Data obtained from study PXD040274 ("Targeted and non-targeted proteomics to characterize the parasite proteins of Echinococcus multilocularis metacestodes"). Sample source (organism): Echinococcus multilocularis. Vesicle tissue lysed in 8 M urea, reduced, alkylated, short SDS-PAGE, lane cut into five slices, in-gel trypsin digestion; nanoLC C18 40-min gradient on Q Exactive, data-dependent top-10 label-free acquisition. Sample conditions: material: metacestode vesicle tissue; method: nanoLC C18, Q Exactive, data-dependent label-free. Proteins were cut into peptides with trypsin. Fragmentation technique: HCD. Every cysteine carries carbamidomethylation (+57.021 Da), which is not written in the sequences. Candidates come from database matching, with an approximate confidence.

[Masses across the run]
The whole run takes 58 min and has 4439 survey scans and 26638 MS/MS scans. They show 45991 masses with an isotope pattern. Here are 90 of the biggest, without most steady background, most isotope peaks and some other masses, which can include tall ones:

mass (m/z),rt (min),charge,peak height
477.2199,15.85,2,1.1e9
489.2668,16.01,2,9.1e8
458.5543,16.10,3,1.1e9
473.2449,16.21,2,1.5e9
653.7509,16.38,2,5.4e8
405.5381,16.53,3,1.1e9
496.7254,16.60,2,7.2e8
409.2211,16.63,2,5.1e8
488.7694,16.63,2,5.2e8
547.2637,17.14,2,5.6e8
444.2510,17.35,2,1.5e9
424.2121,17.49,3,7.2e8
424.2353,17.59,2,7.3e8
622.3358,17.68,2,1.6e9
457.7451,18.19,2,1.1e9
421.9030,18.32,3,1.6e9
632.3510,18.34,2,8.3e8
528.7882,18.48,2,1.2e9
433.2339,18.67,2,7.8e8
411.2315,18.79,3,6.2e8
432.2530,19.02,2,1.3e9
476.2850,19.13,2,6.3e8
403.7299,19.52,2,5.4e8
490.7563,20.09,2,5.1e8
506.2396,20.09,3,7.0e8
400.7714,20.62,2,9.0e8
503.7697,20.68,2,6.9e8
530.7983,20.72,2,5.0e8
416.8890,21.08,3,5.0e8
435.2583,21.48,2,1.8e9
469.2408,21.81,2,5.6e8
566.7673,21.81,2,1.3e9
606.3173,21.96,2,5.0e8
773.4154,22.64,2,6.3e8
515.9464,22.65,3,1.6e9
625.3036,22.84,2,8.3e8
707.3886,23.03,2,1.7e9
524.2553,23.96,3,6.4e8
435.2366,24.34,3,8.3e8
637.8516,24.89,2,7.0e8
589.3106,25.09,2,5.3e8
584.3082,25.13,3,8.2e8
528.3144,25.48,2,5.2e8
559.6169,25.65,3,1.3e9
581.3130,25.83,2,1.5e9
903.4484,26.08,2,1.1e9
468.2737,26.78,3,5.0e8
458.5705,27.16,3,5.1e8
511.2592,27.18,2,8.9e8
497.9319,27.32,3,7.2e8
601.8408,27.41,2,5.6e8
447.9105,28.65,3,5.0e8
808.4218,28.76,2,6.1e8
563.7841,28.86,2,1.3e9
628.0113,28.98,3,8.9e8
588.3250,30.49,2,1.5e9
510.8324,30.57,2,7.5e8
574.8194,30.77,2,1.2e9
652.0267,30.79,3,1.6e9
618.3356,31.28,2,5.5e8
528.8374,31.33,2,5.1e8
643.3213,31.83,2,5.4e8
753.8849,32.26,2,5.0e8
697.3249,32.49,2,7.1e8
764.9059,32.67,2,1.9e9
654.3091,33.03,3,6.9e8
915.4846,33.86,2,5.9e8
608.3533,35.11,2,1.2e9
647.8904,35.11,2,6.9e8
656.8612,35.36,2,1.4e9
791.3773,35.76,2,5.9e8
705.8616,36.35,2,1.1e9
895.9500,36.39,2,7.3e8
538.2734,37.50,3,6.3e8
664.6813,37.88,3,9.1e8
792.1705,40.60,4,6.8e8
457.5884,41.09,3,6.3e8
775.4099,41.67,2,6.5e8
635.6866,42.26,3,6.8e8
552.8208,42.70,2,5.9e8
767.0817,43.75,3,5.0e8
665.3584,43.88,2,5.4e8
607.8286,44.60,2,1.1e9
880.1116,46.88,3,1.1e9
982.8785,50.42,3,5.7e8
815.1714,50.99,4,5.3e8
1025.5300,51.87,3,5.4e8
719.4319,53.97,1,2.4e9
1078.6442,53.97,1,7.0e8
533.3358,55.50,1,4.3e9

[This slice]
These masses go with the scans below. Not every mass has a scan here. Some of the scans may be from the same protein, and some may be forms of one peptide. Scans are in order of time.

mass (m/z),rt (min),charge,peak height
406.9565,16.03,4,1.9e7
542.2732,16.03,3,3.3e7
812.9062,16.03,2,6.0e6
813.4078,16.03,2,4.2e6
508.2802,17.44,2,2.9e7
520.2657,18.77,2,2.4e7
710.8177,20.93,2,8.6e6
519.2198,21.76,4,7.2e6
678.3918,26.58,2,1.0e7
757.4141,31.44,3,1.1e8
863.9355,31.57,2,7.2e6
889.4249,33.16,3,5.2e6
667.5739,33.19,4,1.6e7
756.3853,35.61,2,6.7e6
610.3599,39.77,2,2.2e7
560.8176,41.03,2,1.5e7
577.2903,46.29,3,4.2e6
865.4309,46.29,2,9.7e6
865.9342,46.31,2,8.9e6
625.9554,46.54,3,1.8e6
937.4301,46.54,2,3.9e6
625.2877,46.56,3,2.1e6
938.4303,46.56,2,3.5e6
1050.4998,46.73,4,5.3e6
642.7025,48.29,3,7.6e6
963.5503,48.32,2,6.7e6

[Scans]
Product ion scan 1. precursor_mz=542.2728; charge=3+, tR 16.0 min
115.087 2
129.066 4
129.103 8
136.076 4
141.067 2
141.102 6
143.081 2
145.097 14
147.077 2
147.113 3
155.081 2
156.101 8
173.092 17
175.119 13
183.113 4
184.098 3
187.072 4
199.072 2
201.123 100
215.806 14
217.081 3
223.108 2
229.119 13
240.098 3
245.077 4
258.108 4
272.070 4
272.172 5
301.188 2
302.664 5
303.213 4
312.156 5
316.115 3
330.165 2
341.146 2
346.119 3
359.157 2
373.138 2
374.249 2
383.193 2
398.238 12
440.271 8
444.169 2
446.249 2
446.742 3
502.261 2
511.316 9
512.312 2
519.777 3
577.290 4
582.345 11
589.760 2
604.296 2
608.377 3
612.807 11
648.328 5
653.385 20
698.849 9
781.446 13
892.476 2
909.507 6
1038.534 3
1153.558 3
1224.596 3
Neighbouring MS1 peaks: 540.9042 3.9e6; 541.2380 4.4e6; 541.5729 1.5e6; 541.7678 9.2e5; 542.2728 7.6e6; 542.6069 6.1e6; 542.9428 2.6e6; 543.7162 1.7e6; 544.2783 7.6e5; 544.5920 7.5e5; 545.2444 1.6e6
What each peak is: 115.09 int AA-CO; 143.08 int AA; 145.10 int TA-CO; 155.08 int TA-H2O; 173.09 int TA; 175.12 y1; 187.07 int AD; 201.12 a2; 217.08 int DE-CO; 229.12 b2; 240.10 int EQ-H2O; 245.08 int DE; 258.11 int EQ; 303.21 y2; 312.16 b3-H2O; 316.12 int ADE; 330.17 b3; 359.16 int TAAD; 373.14 int DEQ; 383.19 b4-H2O; 440.27 y3; 444.17 int ADEQ; 446.74 y8-NH3++; 511.32 y4; 519.78 y9++; 577.29 y10++; 582.35 y5; 604.30 y11-NH3++; 612.81 y11++; 648.33 y12++; 653.39 y6; 698.85 y13++; 781.45 y7; 892.48 y8-NH3; 909.51 y8; 1038.53 y9; 1153.56 y10; 1224.60 y11
Plausible peptides:
- DITAADEQQAAAHKR (prob. 99%)
Protein: Sorting nexin 6 (EmuJ_000380100, A0A068Y2L7)

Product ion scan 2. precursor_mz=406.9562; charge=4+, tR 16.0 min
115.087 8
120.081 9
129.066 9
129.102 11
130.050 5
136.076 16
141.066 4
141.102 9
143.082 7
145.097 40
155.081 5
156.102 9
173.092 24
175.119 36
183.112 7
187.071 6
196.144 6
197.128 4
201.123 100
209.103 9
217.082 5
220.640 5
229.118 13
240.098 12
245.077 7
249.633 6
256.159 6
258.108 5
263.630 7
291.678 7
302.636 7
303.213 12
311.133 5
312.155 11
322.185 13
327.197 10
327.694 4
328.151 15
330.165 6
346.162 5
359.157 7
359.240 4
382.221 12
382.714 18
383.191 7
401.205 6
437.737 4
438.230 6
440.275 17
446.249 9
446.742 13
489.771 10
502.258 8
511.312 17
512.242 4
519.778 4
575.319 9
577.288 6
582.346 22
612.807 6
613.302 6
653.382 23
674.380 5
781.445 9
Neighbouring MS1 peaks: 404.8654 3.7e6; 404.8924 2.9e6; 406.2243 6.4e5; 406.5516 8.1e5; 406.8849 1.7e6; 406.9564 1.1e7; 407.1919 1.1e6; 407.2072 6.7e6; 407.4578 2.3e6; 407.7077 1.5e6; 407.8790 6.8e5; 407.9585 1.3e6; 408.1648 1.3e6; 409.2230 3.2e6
Same neutral mass as scan 1, at another charge and at about the same time. Recurring here: scan 1's y3, y4, y5, y6, y7, y9++, y10++ and y11++.
What each peak is: 115.09 int AA-CO; 143.08 int AA; 145.10 int TA-CO; 155.08 int TA-H2O; 173.09 int TA; 175.12 y1; 187.07 int AD; 201.12 a2; 209.10 int AH; 217.08 int DE-CO; 220.64 y3++; 229.12 b2; 240.10 int EQ-H2O; 245.08 int DE; 256.16 y4++; 258.11 int EQ; 291.68 y5++; 303.21 y2; 312.16 b3-H2O; 327.20 y6++; 330.17 b3; 359.16 int TAAD; 382.71 y7-NH3++; 383.19 b4-H2O; 401.21 b4; 440.28 y3; 446.74 y8-NH3++; 511.31 y4; 519.78 y9++; 577.29 y10++; 582.35 y5; 612.81 y11++; 653.38 y6; 781.45 y7
Plausible peptides:
- DITAADEQQAAAHKR (prob. 99%)
Protein: Sorting nexin 6 (EmuJ_000380100, A0A068Y2L7)

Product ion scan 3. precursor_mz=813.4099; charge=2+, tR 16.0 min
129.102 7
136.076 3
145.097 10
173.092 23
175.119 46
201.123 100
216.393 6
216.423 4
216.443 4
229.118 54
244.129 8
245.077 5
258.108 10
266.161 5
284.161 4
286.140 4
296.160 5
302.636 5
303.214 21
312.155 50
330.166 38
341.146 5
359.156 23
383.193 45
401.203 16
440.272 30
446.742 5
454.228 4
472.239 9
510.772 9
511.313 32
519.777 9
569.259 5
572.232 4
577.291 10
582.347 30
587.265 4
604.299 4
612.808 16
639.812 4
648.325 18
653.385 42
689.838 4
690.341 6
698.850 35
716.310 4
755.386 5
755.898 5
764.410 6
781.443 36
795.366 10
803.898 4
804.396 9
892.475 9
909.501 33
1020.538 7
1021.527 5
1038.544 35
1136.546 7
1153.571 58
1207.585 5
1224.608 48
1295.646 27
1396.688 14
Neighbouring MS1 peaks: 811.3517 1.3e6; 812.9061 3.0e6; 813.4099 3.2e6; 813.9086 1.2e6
What each peak is: 145.10 int TA-CO; 173.09 int TA; 175.12 y1; 201.12 a2; 229.12 b2; 244.13 int TAA; 245.08 int DE; 258.11 int EQ; 266.16 int HK; 303.21 y2; 312.16 b3-H2O; 330.17 b3; 359.16 int TAAD; 383.19 b4-H2O; 401.20 b4; 440.27 y3; 446.74 y8-NH3++; 454.23 b5-H2O; 472.24 b5; 510.77 y9-H2O++; 511.31 y4; 519.78 y9++; 569.26 b6-H2O; 577.29 y10++; 582.35 y5; 587.27 b6; 604.30 y11-NH3++; 612.81 y11++; 639.81 y12-NH3++; 648.33 y12++; 653.39 y6; 690.34 y13-NH3++; 698.85 y13++; 716.31 b7; 755.39 y14++; 764.41 y7-NH3; 781.44 y7; 803.90 parent-H2O++; 804.40 parent-NH3++; 892.48 y8-NH3; 909.50 y8; 1020.54 y9-H2O; 1038.54 y9; 1136.55 y10-NH3; 1153.57 y10; 1207.59 y11-NH3; 1224.61 y11; 1295.65 y12; 1396.69 y13
Plausible peptides:
- DITAADEQQAAAHKR as its M+1 isotope (prob. 99%)
Protein: Sorting nexin 6 (EmuJ_000380100, A0A068Y2L7)

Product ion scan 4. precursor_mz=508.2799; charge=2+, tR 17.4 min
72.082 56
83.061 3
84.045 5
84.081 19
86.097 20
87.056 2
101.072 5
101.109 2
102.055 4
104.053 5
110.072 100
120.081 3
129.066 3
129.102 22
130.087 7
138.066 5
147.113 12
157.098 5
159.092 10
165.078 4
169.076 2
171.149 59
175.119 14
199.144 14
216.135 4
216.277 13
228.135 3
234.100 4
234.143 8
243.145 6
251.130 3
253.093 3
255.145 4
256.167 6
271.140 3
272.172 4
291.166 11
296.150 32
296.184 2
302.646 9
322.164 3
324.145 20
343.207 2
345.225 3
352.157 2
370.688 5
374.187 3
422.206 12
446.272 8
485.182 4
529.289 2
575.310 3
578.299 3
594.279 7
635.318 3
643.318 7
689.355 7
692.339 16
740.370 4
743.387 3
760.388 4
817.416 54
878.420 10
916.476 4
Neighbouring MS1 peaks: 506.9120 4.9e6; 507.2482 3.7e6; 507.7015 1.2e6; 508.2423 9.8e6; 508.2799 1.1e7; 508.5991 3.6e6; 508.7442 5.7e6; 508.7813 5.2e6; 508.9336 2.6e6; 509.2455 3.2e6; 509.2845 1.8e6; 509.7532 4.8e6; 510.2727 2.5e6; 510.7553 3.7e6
What each peak is: 72.08 imm(V); 84.05 imm(E-H2O); 86.10 imm(L/I); 87.06 imm(N); 102.06 imm(E); 171.15 a2; 175.12 y1; 199.14 b2; 228.14 int VGA; 256.17 b3; 345.23 y3; 446.27 y4; 575.31 y5; 689.36 y6; 760.39 y7; 817.42 y8; 916.48 y9
Plausible peptides:
- VVGANETGIR (prob. 99%)
Protein: Structural maintenance of chromosomes protein (A0A068Y8F2)

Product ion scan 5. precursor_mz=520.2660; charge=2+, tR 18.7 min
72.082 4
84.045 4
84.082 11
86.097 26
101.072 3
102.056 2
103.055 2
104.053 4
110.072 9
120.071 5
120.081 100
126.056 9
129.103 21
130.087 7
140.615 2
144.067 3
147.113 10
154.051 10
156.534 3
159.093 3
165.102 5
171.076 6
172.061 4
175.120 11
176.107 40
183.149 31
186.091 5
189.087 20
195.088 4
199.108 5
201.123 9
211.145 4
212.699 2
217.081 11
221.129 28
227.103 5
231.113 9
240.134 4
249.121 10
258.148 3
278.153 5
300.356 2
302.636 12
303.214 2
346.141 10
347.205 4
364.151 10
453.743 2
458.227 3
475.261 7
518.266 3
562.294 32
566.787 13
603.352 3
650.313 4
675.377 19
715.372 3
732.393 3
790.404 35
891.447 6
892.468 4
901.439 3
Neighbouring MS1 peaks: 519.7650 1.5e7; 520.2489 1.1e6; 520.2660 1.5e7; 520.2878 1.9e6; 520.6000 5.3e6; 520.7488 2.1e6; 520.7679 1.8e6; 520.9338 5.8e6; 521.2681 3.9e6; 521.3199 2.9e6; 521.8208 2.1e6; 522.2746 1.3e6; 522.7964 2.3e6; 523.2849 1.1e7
What each peak is: 84.05 imm(Q-NH3); 86.10 imm(L/I); 101.07 imm(Q); 120.08 imm(F); 175.12 y1; 189.09 int TD-CO; 201.12 int IS; 217.08 int TD; 221.13 a2; 231.11 b2-H2O; 249.12 b2; 346.14 b3-H2O; 347.21 y3; 364.15 b3; 458.23 y4-NH3; 475.26 y4; 562.29 y5; 675.38 y6; 790.40 y7; 891.45 y8
Plausible peptides:
- FTDISQTAR as its M+1 isotope (prob. 99%)
Protein: Sorting nexin 6 (EmuJ_000380100, A0A068Y2L7)

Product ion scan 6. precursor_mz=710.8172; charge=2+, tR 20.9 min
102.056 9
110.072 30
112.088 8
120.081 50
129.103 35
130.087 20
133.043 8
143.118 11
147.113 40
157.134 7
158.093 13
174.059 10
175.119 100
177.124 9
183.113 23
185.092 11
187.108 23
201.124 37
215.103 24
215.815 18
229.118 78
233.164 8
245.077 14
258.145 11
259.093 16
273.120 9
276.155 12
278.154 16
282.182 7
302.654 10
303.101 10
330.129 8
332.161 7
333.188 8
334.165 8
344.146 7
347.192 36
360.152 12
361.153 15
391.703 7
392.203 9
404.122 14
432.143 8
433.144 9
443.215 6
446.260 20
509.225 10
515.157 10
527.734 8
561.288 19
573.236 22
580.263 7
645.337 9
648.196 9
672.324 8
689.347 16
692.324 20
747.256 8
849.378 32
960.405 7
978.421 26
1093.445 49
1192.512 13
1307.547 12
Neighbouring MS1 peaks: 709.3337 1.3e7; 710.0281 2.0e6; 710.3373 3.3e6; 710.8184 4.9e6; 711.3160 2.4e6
What each peak is: 102.06 imm(E); 129.10 y1-H2O; 130.09 y1-NH3; 133.04 imm(C(cam)); 147.11 y1; 201.12 a2; 229.12 b2; 258.15 y2-H2O; 276.16 y2; 330.13 int DVD; 344.15 int VDE; 347.19 y3; 404.12 int CQD; 443.22 b4; 446.26 y4; 561.29 y5; 672.32 y6-NH3; 689.35 y6; 849.38 y7; 960.41 y8-H2O; 978.42 y8; 1093.45 y9; 1192.51 y10; 1307.55 y11
Plausible peptides:
- LDVDECQDVAEK (prob. 99%)
Protein: Structural maintenance of chromosomes protein (A0A068Y8F2)

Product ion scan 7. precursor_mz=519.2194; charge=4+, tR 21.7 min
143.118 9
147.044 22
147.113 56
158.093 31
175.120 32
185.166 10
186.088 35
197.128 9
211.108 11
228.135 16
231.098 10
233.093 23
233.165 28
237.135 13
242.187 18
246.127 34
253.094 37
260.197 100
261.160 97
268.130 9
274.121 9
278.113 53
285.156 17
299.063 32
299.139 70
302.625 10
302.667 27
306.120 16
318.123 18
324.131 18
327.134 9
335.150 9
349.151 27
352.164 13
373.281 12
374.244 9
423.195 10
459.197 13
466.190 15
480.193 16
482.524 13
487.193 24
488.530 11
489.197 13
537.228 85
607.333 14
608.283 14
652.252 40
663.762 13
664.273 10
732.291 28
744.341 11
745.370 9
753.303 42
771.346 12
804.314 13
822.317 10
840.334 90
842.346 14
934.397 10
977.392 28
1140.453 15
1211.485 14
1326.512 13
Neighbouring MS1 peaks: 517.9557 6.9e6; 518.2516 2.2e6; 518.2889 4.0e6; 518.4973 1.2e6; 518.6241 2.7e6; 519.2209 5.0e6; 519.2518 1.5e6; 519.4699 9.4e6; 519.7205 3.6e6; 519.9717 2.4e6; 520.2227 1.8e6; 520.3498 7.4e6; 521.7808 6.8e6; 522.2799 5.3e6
What each peak is: 158.09 y1-NH3; 175.12 y1; 186.09 int NA; 237.14 int VH; 253.09 int HD; 278.11 int YN; 285.16 int NAV; 299.14 a2; 318.12 y2-NH3; 324.13 int HDA; 327.13 b2; 335.15 y2; 349.15 int YNA; 423.20 int AVHD; 459.20 b8-NH3++; 466.19 y3; 480.19 y8-H2O++; 487.19 int HDAY; 488.53 y12+++; 489.20 y8++; 537.23 y4; 652.25 y5; 663.76 y11++; 732.29 y12++; 753.30 y6; 822.32 y7-H2O; 840.33 y7; 934.40 b8; 977.39 y8; 1140.45 y9; 1211.49 y10; 1326.51 y11
Plausible peptides:
- YYNAVHDAYHSTDAMCR (prob. 99%)
Protein: Sorting nexin 6 (EmuJ_000380100, A0A068Y2L7)

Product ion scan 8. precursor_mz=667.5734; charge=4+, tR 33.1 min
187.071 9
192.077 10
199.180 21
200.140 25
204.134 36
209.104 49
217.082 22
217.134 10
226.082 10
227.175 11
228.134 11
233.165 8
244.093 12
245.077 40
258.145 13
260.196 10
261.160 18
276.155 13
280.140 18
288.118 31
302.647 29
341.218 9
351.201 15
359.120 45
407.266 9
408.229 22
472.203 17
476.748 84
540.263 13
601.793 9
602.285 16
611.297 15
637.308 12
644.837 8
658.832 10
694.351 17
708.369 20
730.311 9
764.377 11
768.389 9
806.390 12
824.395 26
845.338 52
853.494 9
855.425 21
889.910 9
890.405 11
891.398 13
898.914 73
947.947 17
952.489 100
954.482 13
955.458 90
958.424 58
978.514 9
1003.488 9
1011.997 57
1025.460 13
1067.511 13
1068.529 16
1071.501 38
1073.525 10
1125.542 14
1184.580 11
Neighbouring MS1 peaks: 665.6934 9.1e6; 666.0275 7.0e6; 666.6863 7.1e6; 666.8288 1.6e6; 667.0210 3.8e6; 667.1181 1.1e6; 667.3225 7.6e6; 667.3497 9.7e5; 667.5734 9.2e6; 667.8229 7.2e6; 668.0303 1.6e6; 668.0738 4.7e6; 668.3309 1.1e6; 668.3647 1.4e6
What each peak is: 187.07 int AD; 199.18 int LL-CO; 200.14 int NL-CO; 217.08 int DE-CO; 226.08 int EN-H2O; 227.18 int LL; 228.13 int NL; 244.09 int EN; 245.08 int DE; 258.15 y2-H2O; 276.16 y2; 288.12 b3; 341.22 int NLL; 359.12 int DEN; 472.20 int DENL; 476.75 y7++; 637.31 y15+++; 708.37 y5; 855.43 y6; 889.91 y14-H2O++; 890.41 y14-NH3++; 898.91 y14++; 952.49 y7; 955.46 y15++; 1003.49 y16-NH3++; 1012.00 y16++; 1067.51 y8; 1068.53 y17++
Plausible peptides:
- TADENLLLSNQREDDPFFREEK as its M+1 isotope (prob. 98%)
Protein: Sorting nexin 6 (EmuJ_000380100, A0A068Y2L7)

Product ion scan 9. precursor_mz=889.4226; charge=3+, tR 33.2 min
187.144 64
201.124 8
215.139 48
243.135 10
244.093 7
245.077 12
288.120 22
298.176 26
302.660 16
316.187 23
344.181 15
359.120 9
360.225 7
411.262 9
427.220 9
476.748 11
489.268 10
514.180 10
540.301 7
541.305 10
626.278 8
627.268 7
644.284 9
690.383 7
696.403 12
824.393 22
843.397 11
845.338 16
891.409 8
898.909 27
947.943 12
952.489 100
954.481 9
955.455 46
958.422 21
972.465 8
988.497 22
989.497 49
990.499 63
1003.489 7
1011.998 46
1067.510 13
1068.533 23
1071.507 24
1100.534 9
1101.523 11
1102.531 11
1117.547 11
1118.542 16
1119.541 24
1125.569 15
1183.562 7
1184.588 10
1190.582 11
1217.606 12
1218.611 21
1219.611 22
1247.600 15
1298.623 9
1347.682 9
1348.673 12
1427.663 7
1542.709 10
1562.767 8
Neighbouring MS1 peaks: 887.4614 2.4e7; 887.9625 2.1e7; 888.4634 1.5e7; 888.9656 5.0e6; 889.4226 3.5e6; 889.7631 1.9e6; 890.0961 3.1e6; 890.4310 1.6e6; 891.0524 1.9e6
What each peak is: 288.12 b3; 359.12 int DEN; 476.75 y7++; 514.18 b5-NH3; 626.28 b6-H2O; 627.27 b6-NH3; 644.28 b6; 898.91 y14++; 952.49 y7; 955.46 y15++; 1003.49 y16-NH3++; 1012.00 y16++; 1067.51 y8; 1068.53 y17++; 1125.57 y18++; 1247.60 y20++
Plausible peptides:
- TADENLLLSNQREDDPFFREEK (prob. 90%)
Protein: Sorting nexin 6 (EmuJ_000380100, A0A068Y2L7)

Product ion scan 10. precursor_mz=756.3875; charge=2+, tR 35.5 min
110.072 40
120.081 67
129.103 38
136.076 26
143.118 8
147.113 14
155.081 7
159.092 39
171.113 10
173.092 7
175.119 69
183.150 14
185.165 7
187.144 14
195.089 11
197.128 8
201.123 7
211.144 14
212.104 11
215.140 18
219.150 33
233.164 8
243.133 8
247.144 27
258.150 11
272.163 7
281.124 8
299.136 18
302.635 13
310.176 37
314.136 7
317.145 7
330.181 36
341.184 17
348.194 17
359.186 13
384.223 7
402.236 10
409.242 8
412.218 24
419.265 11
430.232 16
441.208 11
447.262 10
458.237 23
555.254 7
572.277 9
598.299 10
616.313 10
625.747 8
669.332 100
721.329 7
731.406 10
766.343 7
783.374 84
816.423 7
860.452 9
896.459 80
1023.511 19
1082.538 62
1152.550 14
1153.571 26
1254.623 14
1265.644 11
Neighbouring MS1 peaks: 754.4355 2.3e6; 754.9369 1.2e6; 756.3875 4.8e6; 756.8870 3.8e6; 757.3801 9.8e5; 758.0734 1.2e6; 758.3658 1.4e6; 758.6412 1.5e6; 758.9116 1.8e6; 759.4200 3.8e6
What each peak is: 120.08 imm(F); 136.08 imm(Y); 175.12 y1; 219.15 a2; 247.14 b2; 731.41 y6; 860.45 y7; 1023.51 y8; 1152.55 y9; 1265.64 y10
Plausible peptides:
- VFLEYEQELSVR (prob. 90%)
Protein: Sorting nexin 6 (EmuJ_000380100, A0A068Y2L7)

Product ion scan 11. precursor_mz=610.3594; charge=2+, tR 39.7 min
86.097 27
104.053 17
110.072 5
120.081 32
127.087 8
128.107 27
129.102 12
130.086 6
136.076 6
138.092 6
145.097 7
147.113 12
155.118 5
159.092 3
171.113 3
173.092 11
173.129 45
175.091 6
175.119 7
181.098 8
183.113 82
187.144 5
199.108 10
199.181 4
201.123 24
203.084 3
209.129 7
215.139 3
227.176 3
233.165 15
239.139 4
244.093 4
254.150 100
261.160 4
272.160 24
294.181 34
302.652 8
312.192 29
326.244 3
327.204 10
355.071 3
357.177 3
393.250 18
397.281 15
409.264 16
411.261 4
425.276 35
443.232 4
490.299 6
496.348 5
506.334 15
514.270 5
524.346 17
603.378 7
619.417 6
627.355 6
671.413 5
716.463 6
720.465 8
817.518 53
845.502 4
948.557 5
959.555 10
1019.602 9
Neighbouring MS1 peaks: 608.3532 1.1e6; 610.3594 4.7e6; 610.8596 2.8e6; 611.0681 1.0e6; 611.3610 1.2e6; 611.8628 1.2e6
What each peak is: 86.10 imm(L/I); 104.05 imm(M); 120.08 imm(F); 129.10 y1-H2O; 130.09 y1-NH3; 145.10 int TA-CO; 147.11 y1; 171.11 int PT-CO; 173.09 int TA; 173.13 a2; 175.09 int AM-CO; 181.10 int PT-H2O; 183.11 b2-H2O; 187.14 int TL-CO; 199.11 int PT; 199.18 int LI-CO; 201.12 b2; 203.08 int AM; 215.14 int TL; 227.18 int LI; 254.15 b3-H2O; 272.16 b3; 294.18 y2; 312.19 int PTL; 326.24 int LIV; 393.25 y3; 409.26 y7++; 425.28 int PTLI; 443.23 int MPTL; 506.33 y4; 524.35 int PTLIV; 619.42 y5; 671.41 int PTLIVF; 720.47 y6; 817.52 y7; 948.56 y8; 1019.60 y9
Plausible peptides:
- VTAMPTLIVFK (prob. 99%)
Protein: Structural maintenance of chromosomes protein (A0A068Y8F2)

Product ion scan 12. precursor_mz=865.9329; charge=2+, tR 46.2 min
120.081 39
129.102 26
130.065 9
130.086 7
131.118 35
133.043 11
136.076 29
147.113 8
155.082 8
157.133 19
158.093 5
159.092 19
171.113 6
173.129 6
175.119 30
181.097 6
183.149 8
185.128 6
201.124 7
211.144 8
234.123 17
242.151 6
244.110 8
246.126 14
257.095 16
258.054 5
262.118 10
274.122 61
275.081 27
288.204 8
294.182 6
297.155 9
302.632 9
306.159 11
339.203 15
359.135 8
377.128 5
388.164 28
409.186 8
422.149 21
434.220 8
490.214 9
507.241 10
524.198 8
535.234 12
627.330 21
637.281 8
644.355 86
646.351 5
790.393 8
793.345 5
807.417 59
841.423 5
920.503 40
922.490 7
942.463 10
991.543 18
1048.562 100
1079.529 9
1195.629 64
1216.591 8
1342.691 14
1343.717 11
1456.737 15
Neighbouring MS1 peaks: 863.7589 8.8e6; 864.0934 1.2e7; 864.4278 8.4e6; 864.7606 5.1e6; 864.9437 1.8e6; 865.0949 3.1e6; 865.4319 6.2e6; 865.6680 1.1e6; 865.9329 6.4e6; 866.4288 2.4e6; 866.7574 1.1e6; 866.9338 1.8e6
What each peak is: 120.08 imm(F); 133.04 imm(C(cam)); 136.08 imm(Y); 157.13 int AL-CO; 158.09 y1-NH3; 175.12 y1; 183.15 int PL-CO; 185.13 int AL; 211.14 int PL; 234.12 int NF-CO; 242.15 int LQ; 246.13 a2; 262.12 int NF; 274.12 b2; 275.08 int CN; 306.16 y2; 339.20 int PLQ; 388.16 b3; 409.19 int NFF; 422.15 int CNF; 434.22 y3; 507.24 a4; 535.23 b4; 627.33 y5-NH3; 644.36 y5; 790.39 y6-NH3; 807.42 y6; 920.50 y7; 991.54 y8; 1048.56 y9; 1195.63 y10; 1342.69 y11; 1456.74 y12
Plausible peptides:
- LCNFFGALYPLQMR as its M+1 isotope (prob. 99%)
Protein: Sorting nexin 6 (EmuJ_000380100, A0A068Y2L7)

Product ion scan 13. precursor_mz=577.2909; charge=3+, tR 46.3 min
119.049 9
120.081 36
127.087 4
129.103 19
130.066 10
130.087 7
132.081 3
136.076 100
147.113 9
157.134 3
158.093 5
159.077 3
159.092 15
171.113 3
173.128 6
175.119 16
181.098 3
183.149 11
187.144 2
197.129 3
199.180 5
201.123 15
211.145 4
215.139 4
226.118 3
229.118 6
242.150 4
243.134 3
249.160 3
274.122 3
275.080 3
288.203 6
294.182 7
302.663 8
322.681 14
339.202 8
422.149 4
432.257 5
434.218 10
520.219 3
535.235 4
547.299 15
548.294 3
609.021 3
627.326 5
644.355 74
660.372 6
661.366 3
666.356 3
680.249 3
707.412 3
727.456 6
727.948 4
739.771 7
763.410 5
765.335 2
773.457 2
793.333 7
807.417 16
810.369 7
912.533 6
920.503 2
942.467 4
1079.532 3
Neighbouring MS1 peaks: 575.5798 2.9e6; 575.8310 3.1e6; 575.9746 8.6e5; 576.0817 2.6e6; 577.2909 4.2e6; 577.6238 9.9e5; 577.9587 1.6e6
What each peak is: 120.08 imm(F); 136.08 imm(Y); 158.09 y1-NH3; 175.12 y1; 183.15 int PL-CO; 211.15 int PL; 242.15 int LQ; 274.12 b2; 275.08 int CN; 322.68 y5++; 339.20 int PLQ; 422.15 int CNF; 434.22 y3; 535.24 b4; 547.30 y4; 627.33 y5-NH3; 644.36 y5; 793.33 b7-NH3; 807.42 y6; 920.50 y7
Plausible peptides:
- LCNFFGALYPLQMR (prob. 99%)
Protein: Sorting nexin 6 (EmuJ_000380100, A0A068Y2L7)

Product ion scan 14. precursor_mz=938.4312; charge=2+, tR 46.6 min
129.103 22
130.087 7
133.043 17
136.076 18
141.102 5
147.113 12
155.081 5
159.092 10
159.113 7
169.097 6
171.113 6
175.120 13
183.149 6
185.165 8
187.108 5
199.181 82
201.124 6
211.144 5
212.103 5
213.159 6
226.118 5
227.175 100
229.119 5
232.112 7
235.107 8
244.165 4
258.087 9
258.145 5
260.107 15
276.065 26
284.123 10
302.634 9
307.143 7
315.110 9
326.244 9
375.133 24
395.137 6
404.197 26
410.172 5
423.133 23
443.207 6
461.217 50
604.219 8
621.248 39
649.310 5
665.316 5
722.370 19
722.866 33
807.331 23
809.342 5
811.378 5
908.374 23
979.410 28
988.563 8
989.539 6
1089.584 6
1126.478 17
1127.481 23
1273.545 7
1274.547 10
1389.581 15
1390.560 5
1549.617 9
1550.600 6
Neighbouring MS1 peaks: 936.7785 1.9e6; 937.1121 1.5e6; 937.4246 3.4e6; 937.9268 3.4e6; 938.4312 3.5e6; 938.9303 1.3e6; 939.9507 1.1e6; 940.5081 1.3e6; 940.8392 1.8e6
What each peak is: 129.10 y1-H2O; 130.09 y1-NH3; 133.04 imm(C(cam)); 147.11 y1; 155.08 int GP; 159.09 imm(W); 185.17 int LV-CO; 199.18 a2; 213.16 int LV; 227.18 b2; 232.11 int VC-CO; 260.11 int VC; 276.07 int CD; 307.14 y2; 315.11 int CGP; 326.24 b3; 375.13 int VCD; 404.20 y3; 410.17 int DFF; 423.13 int CDF; 443.21 y4-H2O; 461.22 y4; 604.22 y5-NH3; 621.25 y5; 807.33 y6; 908.37 y7; 979.41 y8; 1126.48 y9; 1127.48 y9 isotope; 1273.55 y10; 1274.55 y10 isotope
Plausible peptides:
- LLVCDFFATWCGPCK as its M+2 isotope (prob. 99%)
Protein: Structural maintenance of chromosomes protein (A0A068Y8F2)

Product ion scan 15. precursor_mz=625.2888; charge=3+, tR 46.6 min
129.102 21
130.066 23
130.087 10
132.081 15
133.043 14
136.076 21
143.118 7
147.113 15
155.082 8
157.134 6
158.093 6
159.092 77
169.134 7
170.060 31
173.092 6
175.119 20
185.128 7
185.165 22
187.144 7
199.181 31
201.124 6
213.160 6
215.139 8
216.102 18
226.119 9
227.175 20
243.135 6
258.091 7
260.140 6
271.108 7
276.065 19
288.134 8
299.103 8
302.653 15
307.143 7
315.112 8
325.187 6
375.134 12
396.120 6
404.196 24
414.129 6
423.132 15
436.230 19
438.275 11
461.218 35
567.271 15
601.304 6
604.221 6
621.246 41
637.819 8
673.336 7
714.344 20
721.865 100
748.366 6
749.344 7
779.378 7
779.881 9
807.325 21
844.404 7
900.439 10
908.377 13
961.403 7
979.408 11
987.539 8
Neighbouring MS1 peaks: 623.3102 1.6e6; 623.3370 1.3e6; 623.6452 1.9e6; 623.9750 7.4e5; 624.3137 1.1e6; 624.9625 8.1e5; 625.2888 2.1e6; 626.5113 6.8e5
What each peak is: 129.10 y1-H2O; 130.09 y1-NH3; 133.04 imm(C(cam)); 147.11 y1; 159.09 imm(W); 199.18 a2; 227.18 b2; 307.14 y2; 315.11 int CGP; 375.13 int VCD; 404.20 y3; 423.13 int CDF; 461.22 y4; 601.30 b5; 604.22 y5-NH3; 621.25 y5; 748.37 b6; 807.33 y6; 908.38 y7; 961.40 y8-H2O; 979.41 y8
Plausible peptides:
- LLVCDFFATWCGPCK (prob. 99%)
Protein: Structural maintenance of chromosomes protein (A0A068Y8F2)

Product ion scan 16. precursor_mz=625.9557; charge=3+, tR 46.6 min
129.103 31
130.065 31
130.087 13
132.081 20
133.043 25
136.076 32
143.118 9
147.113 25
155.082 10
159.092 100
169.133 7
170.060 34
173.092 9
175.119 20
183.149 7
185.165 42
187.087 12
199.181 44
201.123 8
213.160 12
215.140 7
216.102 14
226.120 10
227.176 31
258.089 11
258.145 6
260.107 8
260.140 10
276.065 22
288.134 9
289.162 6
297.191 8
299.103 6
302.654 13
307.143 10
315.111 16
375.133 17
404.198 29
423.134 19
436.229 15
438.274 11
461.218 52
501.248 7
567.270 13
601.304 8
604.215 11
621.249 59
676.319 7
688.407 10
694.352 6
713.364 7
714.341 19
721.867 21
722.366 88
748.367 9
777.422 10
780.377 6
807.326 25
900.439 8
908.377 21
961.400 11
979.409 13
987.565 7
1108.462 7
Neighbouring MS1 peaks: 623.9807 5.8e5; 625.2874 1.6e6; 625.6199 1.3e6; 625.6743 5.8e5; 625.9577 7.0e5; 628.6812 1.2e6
What each peak is: 129.10 y1-H2O; 130.09 y1-NH3; 133.04 imm(C(cam)); 147.11 y1; 159.09 imm(W); 199.18 a2; 227.18 b2; 307.14 y2; 315.11 int CGP; 375.13 int VCD; 404.20 y3; 423.13 int CDF; 461.22 y4; 601.30 b5; 604.22 y5-NH3; 621.25 y5; 748.37 b6; 807.33 y6; 908.38 y7; 961.40 y8-H2O; 979.41 y8; 1108.46 y9-H2O
Plausible peptides:
- LLVCDFFATWCGPCK as its M+2 isotope (prob. 99%)
Protein: Structural maintenance of chromosomes protein (A0A068Y8F2)

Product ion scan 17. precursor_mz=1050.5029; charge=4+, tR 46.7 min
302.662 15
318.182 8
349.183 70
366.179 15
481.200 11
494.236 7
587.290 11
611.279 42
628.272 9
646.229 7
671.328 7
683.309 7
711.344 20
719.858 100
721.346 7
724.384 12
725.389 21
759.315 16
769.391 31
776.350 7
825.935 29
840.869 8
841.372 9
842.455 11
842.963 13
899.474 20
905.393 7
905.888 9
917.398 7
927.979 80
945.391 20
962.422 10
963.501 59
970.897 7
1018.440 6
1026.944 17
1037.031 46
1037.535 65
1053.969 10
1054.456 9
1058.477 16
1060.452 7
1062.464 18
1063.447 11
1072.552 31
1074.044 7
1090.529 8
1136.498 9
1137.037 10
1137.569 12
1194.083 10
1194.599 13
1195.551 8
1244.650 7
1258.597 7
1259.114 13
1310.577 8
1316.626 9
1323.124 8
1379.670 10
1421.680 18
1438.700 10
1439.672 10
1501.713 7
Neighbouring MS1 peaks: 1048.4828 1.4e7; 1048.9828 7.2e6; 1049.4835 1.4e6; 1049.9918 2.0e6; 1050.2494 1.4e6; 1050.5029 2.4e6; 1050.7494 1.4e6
What each peak is: 318.18 int GFI; 349.18 y3; 366.18 b3; 481.20 b4; 494.24 int LHDQ; 587.29 y10++; 611.28 y5; 628.27 b5; 671.33 y12++; 711.34 y13-NH3++; 719.86 y13++; 759.32 b6; 769.39 y14++; 776.35 b12++; 825.94 y15++; 840.87 b13++; 841.37 b13++ isotope; 899.47 y16++; 905.39 b14++; 905.89 b14++ isotope; 917.40 a7; 927.98 y17++; 945.39 b7; 962.42 b15++; 963.50 y18++; 1018.44 b16-NH3++; 1026.94 b16++; 1037.03 y19++; 1037.54 y19++ isotope; 1058.48 b8; 1062.46 b17++; 1072.55 y20++; 1194.08 y22++; 1195.55 b9; 1258.60 y23++; 1310.58 b10; 1323.12 y24++; 1379.67 y25++; 1421.68 y13-NH3; 1438.70 y13
Plausible peptides:
- IHDDFMWLHDQLEENEAFAGFIVPPAPPRPDFDSSR as its M+3 isotope (prob. 99%)
Protein: Sorting nexin 6 (EmuJ_000380100, A0A068Y2L7)

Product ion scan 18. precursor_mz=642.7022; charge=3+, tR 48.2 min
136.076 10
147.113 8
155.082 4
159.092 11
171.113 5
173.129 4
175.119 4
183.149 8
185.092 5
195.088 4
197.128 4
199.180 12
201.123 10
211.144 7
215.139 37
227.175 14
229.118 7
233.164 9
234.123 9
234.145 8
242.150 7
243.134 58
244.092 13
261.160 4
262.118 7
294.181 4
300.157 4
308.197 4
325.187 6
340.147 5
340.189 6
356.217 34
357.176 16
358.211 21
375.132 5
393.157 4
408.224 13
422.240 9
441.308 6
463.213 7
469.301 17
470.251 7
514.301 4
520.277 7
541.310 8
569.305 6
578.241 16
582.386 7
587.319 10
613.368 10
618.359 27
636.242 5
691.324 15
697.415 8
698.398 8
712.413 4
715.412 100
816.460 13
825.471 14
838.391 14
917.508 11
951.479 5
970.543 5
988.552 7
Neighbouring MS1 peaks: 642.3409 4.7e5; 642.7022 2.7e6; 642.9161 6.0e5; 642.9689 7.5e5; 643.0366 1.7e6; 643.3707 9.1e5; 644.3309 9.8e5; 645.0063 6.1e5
What each peak is: 147.11 y1; 183.15 int PI-CO; 199.18 int LL-CO; 201.12 int DL-CO; 211.14 int PI; 215.14 a2; 227.18 int LL; 229.12 int DL; 234.12 int NF-CO; 242.15 int LQ; 243.13 b2; 244.09 int QD; 261.16 y4++; 262.12 int NF; 294.18 y2; 300.16 int DLA; 308.20 int PPI; 325.19 int PIN; 356.22 b3; 357.18 int LQD; 358.21 y6++; 408.22 y3; 422.24 int PPIN; 441.31 a4; 469.30 b4; 569.31 int PPINF; 582.39 b5; 618.36 y5; 715.41 y6; 816.46 y7; 825.47 b7; 917.51 y8; 970.54 y9-H2O; 988.55 y9
Plausible peptides:
- LELLLQDLATTPPINFK (prob. 99%)
Protein: Sorting nexin 6 (EmuJ_000380100, A0A068Y2L7)

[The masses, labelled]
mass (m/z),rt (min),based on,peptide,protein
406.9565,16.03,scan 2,DITAADEQQAAAHKR,Sorting nexin 6 (A0A068Y2L7)
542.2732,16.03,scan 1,DITAADEQQAAAHKR,Sorting nexin 6 (A0A068Y2L7)
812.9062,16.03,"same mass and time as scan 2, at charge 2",DITAADEQQAAAHKR,Sorting nexin 6 (A0A068Y2L7)
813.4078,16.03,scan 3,DITAADEQQAAAHKR as its M+1 isotope,Sorting nexin 6 (A0A068Y2L7)
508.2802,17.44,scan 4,VVGANETGIR,Structural maintenance of chromosomes protein (A0A068Y8F2)
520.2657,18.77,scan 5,FTDISQTAR as its M+1 isotope,Sorting nexin 6 (A0A068Y2L7)
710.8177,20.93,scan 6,LDVDECQDVAEK,Structural maintenance of chromosomes protein (A0A068Y8F2)
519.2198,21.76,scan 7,YYNAVHDAYHSTDAMCR,Sorting nexin 6 (A0A068Y2L7)
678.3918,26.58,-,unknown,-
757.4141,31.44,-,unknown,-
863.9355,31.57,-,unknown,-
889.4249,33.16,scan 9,TADENLLLSNQREDDPFFREEK,Sorting nexin 6 (A0A068Y2L7)
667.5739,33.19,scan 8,TADENLLLSNQREDDPFFREEK as its M+1 isotope,Sorting nexin 6 (A0A068Y2L7)
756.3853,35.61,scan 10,VFLEYEQELSVR,Sorting nexin 6 (A0A068Y2L7)
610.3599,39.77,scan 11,VTAMPTLIVFK,Structural maintenance of chromosomes protein (A0A068Y8F2)
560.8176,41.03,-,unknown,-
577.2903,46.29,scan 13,LCNFFGALYPLQMR,Sorting nexin 6 (A0A068Y2L7)
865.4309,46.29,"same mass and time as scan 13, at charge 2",LCNFFGALYPLQMR,Sorting nexin 6 (A0A068Y2L7)
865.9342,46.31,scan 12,LCNFFGALYPLQMR as its M+1 isotope,Sorting nexin 6 (A0A068Y2L7)
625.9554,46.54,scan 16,LLVCDFFATWCGPCK as its M+2 isotope,Structural maintenance of chromosomes protein (A0A068Y8F2)
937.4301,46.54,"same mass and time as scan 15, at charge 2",LLVCDFFATWCGPCK,Structural maintenance of chromosomes protein (A0A068Y8F2)
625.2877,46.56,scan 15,LLVCDFFATWCGPCK,Structural maintenance of chromosomes protein (A0A068Y8F2)
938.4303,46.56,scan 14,LLVCDFFATWCGPCK as its M+2 isotope,Structural maintenance of chromosomes protein (A0A068Y8F2)
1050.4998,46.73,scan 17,IHDDFMWLHDQLEENEAFAGFIVPPAPPRPDFDSSR as its M+3 isotope,Sorting nexin 6 (A0A068Y2L7)
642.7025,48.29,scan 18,LELLLQDLATTPPINFK,Sorting nexin 6 (A0A068Y2L7)
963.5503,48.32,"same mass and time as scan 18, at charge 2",LELLLQDLATTPPINFK,Sorting nexin 6 (A0A068Y2L7)

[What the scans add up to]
- Scans 1, 2, 3, 5, 7, 8, 9, 10, 12, 13, 17 and 18: 8 peptides of Sorting nexin 6 (EmuJ_000380100, A0A068Y2L7). These scans cover residues 84-119, 180-191, 209-230, 236-252, 264-280, 290-303 and 356-379 of its 465 residues.
- Scans 4, 6, 11, 14, 15 and 16: 4 peptides of Structural maintenance of chromosomes protein (A0A068Y8F2). These scans cover residues 1264-1278, 1299-1310, 1313-1323 and 1331-1340 of its 1347 residues.